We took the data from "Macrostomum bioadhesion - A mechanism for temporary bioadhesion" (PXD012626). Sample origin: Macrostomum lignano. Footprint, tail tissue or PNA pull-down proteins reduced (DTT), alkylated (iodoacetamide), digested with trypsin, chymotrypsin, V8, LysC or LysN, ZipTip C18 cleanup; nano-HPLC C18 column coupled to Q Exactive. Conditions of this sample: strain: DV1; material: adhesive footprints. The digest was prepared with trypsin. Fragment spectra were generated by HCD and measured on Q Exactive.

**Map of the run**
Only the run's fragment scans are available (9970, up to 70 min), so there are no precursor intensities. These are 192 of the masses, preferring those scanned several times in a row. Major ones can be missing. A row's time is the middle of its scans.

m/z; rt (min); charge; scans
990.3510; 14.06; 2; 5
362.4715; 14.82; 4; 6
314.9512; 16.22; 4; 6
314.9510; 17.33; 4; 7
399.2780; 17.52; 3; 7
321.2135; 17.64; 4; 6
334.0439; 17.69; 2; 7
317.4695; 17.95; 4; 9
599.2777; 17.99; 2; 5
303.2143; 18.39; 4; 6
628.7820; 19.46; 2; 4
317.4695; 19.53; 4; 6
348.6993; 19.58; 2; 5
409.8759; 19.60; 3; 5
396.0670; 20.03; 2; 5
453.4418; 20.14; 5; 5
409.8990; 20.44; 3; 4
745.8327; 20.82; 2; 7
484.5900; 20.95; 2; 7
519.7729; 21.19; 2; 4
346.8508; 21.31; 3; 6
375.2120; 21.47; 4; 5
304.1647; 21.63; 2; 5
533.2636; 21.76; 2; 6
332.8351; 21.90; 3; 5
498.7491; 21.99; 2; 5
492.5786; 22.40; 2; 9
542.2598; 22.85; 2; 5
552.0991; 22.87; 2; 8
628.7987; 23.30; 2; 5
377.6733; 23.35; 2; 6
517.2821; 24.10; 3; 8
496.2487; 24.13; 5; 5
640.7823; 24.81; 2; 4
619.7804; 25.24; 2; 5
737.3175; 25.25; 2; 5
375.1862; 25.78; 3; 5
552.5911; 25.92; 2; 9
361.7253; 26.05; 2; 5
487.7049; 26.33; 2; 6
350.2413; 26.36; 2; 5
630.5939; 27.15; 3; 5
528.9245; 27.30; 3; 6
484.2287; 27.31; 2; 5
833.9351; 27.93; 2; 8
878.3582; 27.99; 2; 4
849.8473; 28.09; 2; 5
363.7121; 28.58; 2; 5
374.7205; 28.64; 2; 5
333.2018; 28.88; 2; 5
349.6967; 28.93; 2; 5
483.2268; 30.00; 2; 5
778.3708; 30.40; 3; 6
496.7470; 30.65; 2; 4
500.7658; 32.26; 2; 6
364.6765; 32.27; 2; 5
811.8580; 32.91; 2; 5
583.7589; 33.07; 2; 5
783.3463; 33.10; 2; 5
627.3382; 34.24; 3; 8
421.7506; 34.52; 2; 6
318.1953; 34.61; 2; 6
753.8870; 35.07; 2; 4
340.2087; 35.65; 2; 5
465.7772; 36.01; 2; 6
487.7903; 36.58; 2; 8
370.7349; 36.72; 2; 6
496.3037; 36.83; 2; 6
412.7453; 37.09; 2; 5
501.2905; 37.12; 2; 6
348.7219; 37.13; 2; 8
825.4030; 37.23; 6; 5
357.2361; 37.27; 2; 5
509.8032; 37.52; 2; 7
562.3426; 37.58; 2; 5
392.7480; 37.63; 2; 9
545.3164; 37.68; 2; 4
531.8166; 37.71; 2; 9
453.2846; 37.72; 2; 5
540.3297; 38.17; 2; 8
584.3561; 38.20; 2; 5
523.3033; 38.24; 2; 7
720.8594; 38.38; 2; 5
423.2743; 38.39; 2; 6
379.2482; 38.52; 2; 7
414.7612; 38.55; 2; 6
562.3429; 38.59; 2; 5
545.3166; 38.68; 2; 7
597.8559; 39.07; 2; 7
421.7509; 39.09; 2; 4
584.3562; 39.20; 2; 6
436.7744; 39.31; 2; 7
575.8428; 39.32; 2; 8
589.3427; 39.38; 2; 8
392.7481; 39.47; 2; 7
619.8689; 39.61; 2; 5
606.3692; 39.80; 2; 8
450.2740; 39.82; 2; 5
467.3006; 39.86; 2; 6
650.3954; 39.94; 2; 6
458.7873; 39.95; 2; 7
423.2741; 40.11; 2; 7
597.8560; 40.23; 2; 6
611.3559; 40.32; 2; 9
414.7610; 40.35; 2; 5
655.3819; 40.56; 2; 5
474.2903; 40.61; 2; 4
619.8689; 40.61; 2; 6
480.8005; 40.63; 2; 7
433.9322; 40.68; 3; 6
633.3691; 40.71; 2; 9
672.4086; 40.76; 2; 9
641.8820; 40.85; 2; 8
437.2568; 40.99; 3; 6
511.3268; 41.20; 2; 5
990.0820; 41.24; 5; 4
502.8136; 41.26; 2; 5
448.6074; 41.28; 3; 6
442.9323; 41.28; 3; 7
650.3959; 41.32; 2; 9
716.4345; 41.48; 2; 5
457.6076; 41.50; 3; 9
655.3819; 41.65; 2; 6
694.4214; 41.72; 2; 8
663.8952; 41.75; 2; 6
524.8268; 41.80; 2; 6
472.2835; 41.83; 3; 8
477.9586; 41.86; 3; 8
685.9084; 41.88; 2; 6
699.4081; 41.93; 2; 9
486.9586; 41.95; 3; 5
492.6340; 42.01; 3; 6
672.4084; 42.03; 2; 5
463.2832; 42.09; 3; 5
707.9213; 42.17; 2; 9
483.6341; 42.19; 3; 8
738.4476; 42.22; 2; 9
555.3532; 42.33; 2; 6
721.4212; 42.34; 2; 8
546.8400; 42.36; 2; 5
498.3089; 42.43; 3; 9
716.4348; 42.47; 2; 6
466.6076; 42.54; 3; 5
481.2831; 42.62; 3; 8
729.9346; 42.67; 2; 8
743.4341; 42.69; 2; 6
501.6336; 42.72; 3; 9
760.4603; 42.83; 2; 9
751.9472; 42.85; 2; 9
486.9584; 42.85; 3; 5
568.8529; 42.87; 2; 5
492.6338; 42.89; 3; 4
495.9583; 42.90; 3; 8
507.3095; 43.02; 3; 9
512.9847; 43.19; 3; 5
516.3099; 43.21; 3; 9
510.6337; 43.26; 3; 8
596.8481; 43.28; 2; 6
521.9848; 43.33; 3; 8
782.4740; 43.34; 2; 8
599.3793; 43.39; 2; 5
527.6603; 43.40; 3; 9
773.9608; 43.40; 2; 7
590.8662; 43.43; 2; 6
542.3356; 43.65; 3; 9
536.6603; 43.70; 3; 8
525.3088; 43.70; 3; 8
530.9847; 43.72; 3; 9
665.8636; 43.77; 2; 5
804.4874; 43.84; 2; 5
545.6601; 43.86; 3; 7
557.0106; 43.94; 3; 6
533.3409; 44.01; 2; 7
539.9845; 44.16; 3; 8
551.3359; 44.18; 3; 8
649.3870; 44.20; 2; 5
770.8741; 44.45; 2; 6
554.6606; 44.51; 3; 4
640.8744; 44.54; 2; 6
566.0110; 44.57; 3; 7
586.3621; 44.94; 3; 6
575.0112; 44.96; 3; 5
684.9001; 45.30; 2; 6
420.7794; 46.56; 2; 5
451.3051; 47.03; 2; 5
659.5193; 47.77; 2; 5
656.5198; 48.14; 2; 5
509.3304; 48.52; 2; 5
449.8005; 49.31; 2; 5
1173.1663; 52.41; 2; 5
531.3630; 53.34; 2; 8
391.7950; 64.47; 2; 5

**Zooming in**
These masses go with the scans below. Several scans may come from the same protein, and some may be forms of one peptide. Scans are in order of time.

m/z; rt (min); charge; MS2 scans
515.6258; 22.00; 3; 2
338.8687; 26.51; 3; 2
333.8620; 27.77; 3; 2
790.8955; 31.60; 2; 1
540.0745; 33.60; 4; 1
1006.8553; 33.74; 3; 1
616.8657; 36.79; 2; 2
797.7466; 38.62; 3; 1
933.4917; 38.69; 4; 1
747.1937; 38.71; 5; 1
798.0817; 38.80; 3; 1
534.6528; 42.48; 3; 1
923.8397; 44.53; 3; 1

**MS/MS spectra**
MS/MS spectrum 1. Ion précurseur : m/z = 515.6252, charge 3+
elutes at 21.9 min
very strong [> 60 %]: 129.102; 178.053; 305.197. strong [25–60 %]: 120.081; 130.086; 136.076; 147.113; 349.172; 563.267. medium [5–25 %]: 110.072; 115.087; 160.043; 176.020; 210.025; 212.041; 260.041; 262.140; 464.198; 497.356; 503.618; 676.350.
Fragment matches: y1-H2O (129.102); y1-NH3 (130.086); y1 (147.113); y2 (262.140); y3 (349.172); y4 (464.198); b4 (497.356); y5 (563.267); y6 (676.350)
Putative peptide: IRVKPSSTLVDSDK
Assignment confidence: almost certain
Source protein: VWFD domain-containing protein (BOX15_Mlig026350g1, A0A267GUZ7)

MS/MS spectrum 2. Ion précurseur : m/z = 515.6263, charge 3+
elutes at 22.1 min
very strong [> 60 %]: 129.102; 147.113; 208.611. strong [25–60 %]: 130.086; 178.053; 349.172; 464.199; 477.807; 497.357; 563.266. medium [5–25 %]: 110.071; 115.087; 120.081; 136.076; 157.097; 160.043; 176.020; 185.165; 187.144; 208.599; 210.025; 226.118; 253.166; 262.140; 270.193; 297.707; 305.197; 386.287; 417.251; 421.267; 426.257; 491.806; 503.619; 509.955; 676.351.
Same precursor as scan 1 and at about the same time. Shared peaks include scan 1's b4, y1, y2, y3, y4, y5 and y6.
Fragment matches: y1-H2O (129.102); y1-NH3 (130.086); y1 (147.113); b2-NH3 (253.166); y2 (262.140); b2 (270.193); b5^2+ (297.707); y3 (349.172); b8-H2O^2+ (426.257); y4 (464.199); b9^2+ (491.806); b4 (497.357); p-NH3^3+ (509.955); y5 (563.266); y6 (676.351)
Putative peptide: IRVKPSSTLVDSDK
Assignment confidence: almost certain
Source protein: VWFD domain-containing protein (BOX15_Mlig026350g1, A0A267GUZ7)

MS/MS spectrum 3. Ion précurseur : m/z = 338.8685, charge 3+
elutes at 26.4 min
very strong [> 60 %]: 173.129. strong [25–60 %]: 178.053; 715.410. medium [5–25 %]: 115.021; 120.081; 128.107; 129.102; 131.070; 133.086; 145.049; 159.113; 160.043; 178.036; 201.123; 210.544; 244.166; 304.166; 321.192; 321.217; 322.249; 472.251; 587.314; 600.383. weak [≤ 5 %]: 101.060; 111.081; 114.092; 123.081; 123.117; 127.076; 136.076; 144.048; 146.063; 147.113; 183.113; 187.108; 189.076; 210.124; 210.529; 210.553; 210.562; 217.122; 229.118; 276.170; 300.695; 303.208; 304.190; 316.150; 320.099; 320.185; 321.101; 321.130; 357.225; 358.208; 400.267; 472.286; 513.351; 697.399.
Fragment matches: y1-H2O (129.102); y1 (147.113); a2 (159.113); b2 (187.108); y2 (244.166); y5^2+ (300.695); y6^2+ (358.208); y3 (400.267); y4 (513.351); y5 (600.383); y6-H2O (697.399); y6 (715.410)
Putative peptide: VSIDSLRPK
Assignment confidence: almost certain
Source protein: VWFD domain-containing protein (BOX15_Mlig026350g1, A0A267GUZ7)

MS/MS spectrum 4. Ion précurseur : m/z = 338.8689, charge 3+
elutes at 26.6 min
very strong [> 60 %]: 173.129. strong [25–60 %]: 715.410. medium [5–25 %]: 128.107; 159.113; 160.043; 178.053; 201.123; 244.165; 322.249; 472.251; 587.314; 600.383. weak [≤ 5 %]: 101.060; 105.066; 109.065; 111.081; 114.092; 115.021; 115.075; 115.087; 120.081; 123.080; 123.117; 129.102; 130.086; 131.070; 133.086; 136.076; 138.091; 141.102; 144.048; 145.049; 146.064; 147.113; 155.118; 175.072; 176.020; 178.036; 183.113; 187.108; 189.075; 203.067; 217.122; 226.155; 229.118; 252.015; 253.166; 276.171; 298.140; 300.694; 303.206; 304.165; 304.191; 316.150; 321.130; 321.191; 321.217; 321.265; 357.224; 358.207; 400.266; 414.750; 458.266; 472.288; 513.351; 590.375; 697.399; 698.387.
The same precursor as scan 3 and at about the same time. Shared peaks include scan 3's y1, y2, y3, y4, y5, y5^2+, y6 and y6^2+.
Fragment matches: y1-H2O (129.102); y1-NH3 (130.086); y1 (147.113); a2 (159.113); b2 (187.108); y2-H2O (226.155); y2 (244.165); internal-SID-H2O (298.140); y5^2+ (300.694); internal-SID (316.150); internal-SLR (357.224); y6^2+ (358.207); y3 (400.266); y7^2+ (414.750); y8^2+ (458.266); internal-DSLR (472.251); y4 (513.351); y5 (600.383); y6-H2O (697.399); y6-NH3 (698.387); y6 (715.410)
Putative peptide: VSIDSLRPK
Assignment confidence: almost certain
Source protein: VWFD domain-containing protein (BOX15_Mlig026350g1, A0A267GUZ7)

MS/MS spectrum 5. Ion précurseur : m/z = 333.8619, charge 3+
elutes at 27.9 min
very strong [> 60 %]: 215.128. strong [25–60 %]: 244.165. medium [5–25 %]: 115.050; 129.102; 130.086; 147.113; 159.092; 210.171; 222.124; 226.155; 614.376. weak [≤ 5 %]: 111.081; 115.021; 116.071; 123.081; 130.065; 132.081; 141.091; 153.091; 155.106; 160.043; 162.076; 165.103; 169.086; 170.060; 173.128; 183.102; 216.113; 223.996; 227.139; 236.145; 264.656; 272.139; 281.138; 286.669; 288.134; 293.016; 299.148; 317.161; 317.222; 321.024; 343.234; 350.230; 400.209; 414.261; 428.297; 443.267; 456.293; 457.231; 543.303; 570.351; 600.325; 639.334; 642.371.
Fragment matches: b2 (115.050); y1-H2O (129.102); y1-NH3 (130.086); y1 (147.113); Imm-W (159.092); y2-H2O (226.155); y2-NH3 (227.139); y2 (244.165); y3 (343.234); y6^2+ (350.230); internal-GWR (400.209); y7^2+ (443.267); internal-RVTV (456.293); b4 (457.231); internal-WRVT (543.303); b6-H2O (639.334)
Putative peptide: GGWRVTVPK
Assignment confidence: highly likely
Source protein: VWFD domain-containing protein (BOX15_Mlig026350g1, A0A267GUZ7)

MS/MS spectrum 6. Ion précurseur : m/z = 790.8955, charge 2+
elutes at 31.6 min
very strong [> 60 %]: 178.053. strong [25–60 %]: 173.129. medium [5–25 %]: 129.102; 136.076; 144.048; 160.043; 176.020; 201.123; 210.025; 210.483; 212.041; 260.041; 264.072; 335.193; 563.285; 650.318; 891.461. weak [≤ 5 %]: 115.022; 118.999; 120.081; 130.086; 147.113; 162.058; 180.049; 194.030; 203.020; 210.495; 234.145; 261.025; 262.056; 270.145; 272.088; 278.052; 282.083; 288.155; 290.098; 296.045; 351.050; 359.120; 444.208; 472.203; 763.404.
Fragment matches: y1-H2O (129.102); y1-NH3 (130.086); y1 (147.113); a2 (173.129); b2 (201.123); y2 (234.145); b3-H2O (270.145); internal-SSD-H2O (272.088); b3 (288.155); internal-SSD (290.098); y3 (335.193); internal-DSIQ (444.208); b5-H2O (472.203); y5 (563.285); y6 (650.318); y7 (763.404); y8 (891.461)
Putative peptide: SISSDSIQISPMTSK
Assignment confidence: almost certain
Source protein: VWFD domain-containing protein (BOX15_Mlig026350g1, A0A267GUZ7)

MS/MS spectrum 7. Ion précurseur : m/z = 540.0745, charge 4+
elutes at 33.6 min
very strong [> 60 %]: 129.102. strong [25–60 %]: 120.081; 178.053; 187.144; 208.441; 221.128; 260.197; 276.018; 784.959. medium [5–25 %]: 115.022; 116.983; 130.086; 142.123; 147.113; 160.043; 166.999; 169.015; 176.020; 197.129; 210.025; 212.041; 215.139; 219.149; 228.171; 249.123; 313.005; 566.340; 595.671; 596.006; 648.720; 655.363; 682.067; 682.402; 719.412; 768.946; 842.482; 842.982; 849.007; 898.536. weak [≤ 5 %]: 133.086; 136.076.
Fragment matches: Imm-F (120.081); y1-H2O (129.102); y1-NH3 (130.086); y1 (147.113); a2 (187.144); b2-H2O (197.129); b2 (215.139); y2 (260.197); y15^3+ (566.340); y18^3+ (682.067); y18^3+ isotope (682.402); y14^2+ (784.959); y15^2+ (849.007); y16^2+ (898.536)
Putative peptide: ITFVKPTRIDSIVVRGDLK
Assignment confidence: highly likely
Source protein: VWFD domain-containing protein (BOX15_Mlig026350g1, A0A267GUZ7)

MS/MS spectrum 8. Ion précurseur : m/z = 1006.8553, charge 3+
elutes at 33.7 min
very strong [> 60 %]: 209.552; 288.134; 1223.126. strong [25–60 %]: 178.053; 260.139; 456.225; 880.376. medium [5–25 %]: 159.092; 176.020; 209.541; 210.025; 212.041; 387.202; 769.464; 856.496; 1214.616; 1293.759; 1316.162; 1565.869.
Fragment matches: Imm-W (159.092); a2 (260.139); b2 (288.134); b3 (387.202); b4-H2O (456.225); y7 (769.464); y8 (856.496); y24-NH3^2+ (1214.616); y24^2+ (1223.126); y12 (1293.759); y26^2+ (1316.162); y15 (1565.869)
Putative peptide: TWVSVPEGSGHVTN[Deamidated]GNTPINISPNARLAK at M+1
Assignment confidence: highly likely
Source protein: VWFD domain-containing protein (BOX15_Mlig026350g1, A0A267GUZ7)

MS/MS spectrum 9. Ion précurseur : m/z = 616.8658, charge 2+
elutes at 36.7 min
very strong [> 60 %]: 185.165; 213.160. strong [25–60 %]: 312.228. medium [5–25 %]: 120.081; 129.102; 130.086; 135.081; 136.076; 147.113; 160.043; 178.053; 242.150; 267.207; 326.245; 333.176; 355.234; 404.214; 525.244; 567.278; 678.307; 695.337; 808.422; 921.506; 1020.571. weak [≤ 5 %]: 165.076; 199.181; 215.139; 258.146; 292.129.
Fragment matches: y1-H2O (129.102); y1-NH3 (130.086); Imm-Y (136.076); y1 (147.113); a2 (185.165); b2 (213.160); internal-IQ (242.150); y2-H2O (258.146); internal-QY (292.129); b3 (312.228); internal-LVL (326.245); y3 (333.176); internal-LIQ (355.234); y4 (404.214); y5 (567.278); y6-NH3 (678.307); y6 (695.337); y7 (808.422); y8 (921.506); y9 (1020.571)
Putative peptide: VLVLIQYAGEK
Assignment confidence: almost certain
Source protein: VWFD domain-containing protein (BOX15_Mlig026350g1, A0A267GUZ7)

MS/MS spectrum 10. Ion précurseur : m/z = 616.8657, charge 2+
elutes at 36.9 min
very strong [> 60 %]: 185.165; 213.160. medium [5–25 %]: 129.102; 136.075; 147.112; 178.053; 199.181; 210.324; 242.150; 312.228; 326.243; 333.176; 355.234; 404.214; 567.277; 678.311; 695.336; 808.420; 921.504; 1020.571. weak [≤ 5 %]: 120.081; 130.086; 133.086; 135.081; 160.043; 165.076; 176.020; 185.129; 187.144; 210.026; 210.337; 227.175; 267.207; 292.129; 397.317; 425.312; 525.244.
The same precursor as scan 9 and at about the same time. Recurring here: scan 9's y1, y3, y4, y5, y6, y7, y8 and y9.
Fragment matches: y1-H2O (129.102); y1-NH3 (130.086); Imm-Y (136.075); y1 (147.112); a2 (185.165); internal-LI-CO (199.181); b2 (213.160); internal-LI (227.175); internal-IQ (242.150); internal-QY (292.129); b3 (312.228); internal-LVL (326.243); y3 (333.176); internal-LIQ (355.234); a4 (397.317); y4 (404.214); b4 (425.312); y5 (567.277); y6-NH3 (678.311); y6 (695.336); y7 (808.420); y8 (921.504); y9 (1020.571)
Putative peptide: VLVLIQYAGEK
Assignment confidence: almost certain
Source protein: VWFD domain-containing protein (BOX15_Mlig026350g1, A0A267GUZ7)

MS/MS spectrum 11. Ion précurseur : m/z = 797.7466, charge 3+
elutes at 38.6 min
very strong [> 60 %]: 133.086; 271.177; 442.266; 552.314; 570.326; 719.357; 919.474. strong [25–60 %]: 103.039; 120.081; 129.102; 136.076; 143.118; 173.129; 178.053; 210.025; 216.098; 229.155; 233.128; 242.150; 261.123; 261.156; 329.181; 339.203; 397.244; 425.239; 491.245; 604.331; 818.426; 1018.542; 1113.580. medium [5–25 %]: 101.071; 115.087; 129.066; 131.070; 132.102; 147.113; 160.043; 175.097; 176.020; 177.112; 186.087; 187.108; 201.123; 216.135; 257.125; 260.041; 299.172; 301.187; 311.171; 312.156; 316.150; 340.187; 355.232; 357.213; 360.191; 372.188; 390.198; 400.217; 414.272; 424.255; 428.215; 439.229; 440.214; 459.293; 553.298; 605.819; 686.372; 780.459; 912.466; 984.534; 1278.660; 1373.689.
Fragment matches: a2 (101.071); b2 (129.066); y1-H2O (129.102); Imm-Y (136.076); y1 (147.113); b3 (186.087); y2-NH3 (187.108); y3 (261.156); a4 (271.177); b4 (299.172); internal-TVD (316.150); internal-KID (357.213); internal-PYV (360.191); y4-H2O (372.188); y4 (390.198); a5 (400.217); b5 (428.215); y5 (491.245); y6 (604.331); b12^2+ (605.819); y7 (719.357); y8 (818.426); y9 (919.474); b10 (984.534); y10 (1018.542); b11 (1113.580); y12 (1278.660); b13 (1373.689)
Putative peptide: AGGIELSKIDEPYVTVDLTEGGK
Assignment confidence: almost certain
Source protein: VWFD domain-containing protein (BOX15_Mlig026350g1, A0A267GUZ7)

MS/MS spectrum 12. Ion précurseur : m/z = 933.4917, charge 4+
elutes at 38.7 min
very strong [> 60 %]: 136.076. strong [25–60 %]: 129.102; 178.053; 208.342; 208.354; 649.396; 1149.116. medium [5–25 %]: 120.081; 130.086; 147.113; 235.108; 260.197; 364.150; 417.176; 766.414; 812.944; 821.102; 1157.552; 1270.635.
Fragment matches: Imm-F (120.081); y1-H2O (129.102); y1-NH3 (130.086); Imm-Y (136.076); y1 (147.113); a2 (235.108); y2 (260.197); b3 (364.150); b4-H2O (417.176); y12^2+ (649.396); y22^3+ (766.414); y15^2+ (812.944); y22^2+ (1149.116); b11 (1157.552); b12 (1270.635)
Putative peptide: DFTAIHTGSINIYPSSSSVKPDDVRPTATGIELLK at M+1
Assignment confidence: about even
Source protein: VWFD domain-containing protein (BOX15_Mlig026350g1, A0A267GUZ7), if the peptide is right

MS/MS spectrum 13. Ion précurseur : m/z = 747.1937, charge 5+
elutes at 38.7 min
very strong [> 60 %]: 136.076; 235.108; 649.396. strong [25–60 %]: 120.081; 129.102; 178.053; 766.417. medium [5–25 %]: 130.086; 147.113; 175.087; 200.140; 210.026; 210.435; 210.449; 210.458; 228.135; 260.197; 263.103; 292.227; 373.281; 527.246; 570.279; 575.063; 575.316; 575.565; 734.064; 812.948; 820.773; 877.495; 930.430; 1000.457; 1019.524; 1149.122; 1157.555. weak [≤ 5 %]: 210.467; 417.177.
Fragment matches: Imm-F (120.081); y1-H2O (129.102); y1-NH3 (130.086); Imm-Y (136.076); y1 (147.113); internal-IN-CO (200.140); internal-IN (228.135); a2 (235.108); y2 (260.197); b2 (263.103); y3 (373.281); b4-H2O (417.177); b11-H2O^2+ (570.279); y12^2+ (649.396); y21^3+ (734.064); y22^3+ (766.417); y15^2+ (812.948); y23^3+ (820.773); b9 (930.430); y22^2+ (1149.122); b11 (1157.555)
Putative peptide: DFTAIHTGSINIYPSSSSVKPDDVRPTATGIELLK at M+2
Assignment confidence: highly likely
Source protein: VWFD domain-containing protein (BOX15_Mlig026350g1, A0A267GUZ7)

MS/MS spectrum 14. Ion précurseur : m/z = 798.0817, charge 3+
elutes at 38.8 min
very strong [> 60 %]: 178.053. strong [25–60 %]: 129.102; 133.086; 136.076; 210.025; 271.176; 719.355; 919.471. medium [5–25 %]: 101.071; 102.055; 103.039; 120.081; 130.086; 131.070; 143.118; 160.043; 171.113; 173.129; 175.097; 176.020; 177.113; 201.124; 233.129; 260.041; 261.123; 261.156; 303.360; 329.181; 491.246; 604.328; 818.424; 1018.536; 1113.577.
Fragment matches: a2 (101.071); Imm-E (102.055); y1-H2O (129.102); y1-NH3 (130.086); Imm-Y (136.076); y3 (261.156); y5 (491.246); y6 (604.328); y7 (719.355); y8 (818.424); y9 (919.471); y10 (1018.536); b11 (1113.577)
Putative peptide: AGGIELSKIDEPYVTVDLTEGGK at M+1
Assignment confidence: highly likely
Source protein: VWFD domain-containing protein (BOX15_Mlig026350g1, A0A267GUZ7)

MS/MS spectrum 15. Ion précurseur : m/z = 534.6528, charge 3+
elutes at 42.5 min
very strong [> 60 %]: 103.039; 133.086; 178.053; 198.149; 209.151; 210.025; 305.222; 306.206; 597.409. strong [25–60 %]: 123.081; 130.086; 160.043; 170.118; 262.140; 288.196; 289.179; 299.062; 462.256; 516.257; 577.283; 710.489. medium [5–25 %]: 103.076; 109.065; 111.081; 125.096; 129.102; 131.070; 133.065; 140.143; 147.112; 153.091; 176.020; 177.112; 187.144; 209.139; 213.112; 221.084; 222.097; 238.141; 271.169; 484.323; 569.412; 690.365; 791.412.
Fragment matches: y1-H2O (129.102); y1-NH3 (130.086); y1 (147.112); y2 (262.140); y4 (462.256); b4 (484.323); a5 (569.412); y5 (577.283); b5 (597.409); y6 (690.365); b6 (710.489); y7 (791.412)
Putative peptide: LRITLLTTLDSIDK
Assignment confidence: almost certain
Source protein: VWFD domain-containing protein (BOX15_Mlig026350g1, A0A267GUZ7)

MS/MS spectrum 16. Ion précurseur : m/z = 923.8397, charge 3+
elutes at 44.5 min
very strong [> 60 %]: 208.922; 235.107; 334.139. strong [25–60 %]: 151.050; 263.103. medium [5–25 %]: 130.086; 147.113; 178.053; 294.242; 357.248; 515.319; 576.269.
Fragment matches: y1-NH3 (130.086); y1 (147.113); a2 (235.107); b2 (263.103); b3 (334.139); y3 (357.248); y5 (515.319); b5 (576.269)
Putative peptide: DFALEIVTPDASRLRPFPLDGTPLK at M+1
Assignment confidence: highly likely
Source protein: VWFD domain-containing protein (BOX15_Mlig026350g1, A0A267GUZ7)

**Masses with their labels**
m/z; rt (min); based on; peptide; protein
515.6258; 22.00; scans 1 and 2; IRVKPSSTLVDSDK; VWFD domain-containing protein (A0A267GUZ7)
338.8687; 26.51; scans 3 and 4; VSIDSLRPK; VWFD domain-containing protein (A0A267GUZ7)
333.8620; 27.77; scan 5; GGWRVTVPK; VWFD domain-containing protein (A0A267GUZ7)
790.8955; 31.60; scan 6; SISSDSIQISPMTSK; VWFD domain-containing protein (A0A267GUZ7)
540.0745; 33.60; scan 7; ITFVKPTRIDSIVVRGDLK; VWFD domain-containing protein (A0A267GUZ7)
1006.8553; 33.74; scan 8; TWVSVPEGSGHVTN[Deamidated]GNTPINISPNARLAK at M+1; VWFD domain-containing protein (A0A267GUZ7)
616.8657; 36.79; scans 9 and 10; VLVLIQYAGEK; VWFD domain-containing protein (A0A267GUZ7)
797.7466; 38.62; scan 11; AGGIELSKIDEPYVTVDLTEGGK; VWFD domain-containing protein (A0A267GUZ7)
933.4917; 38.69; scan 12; DFTAIHTGSINIYPSSSSVKPDDVRPTATGIELLK at M+1 (uncertain); VWFD domain-containing protein (A0A267GUZ7), if the peptide is right
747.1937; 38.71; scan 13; DFTAIHTGSINIYPSSSSVKPDDVRPTATGIELLK at M+2; VWFD domain-containing protein (A0A267GUZ7)
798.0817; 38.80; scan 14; AGGIELSKIDEPYVTVDLTEGGK at M+1; VWFD domain-containing protein (A0A267GUZ7)
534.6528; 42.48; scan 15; LRITLLTTLDSIDK; VWFD domain-containing protein (A0A267GUZ7)
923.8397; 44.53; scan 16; DFALEIVTPDASRLRPFPLDGTPLK at M+1; VWFD domain-containing protein (A0A267GUZ7)

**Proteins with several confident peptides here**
- Scans 1, 2, 3, 4, 5, 6, 7, 8, 9, 10, 11, 13, 14, 15 and 16: 11 peptides of VWFD domain-containing protein (BOX15_Mlig026350g1, A0A267GUZ7). These scans cover residues 3491-3515, 3817-3835, 4193-4206, 4276-4284, 4699-4738, 4869-4915, 4972-4985 and 5212-5246 of its 7972 residues. Scan 12 may belong here too.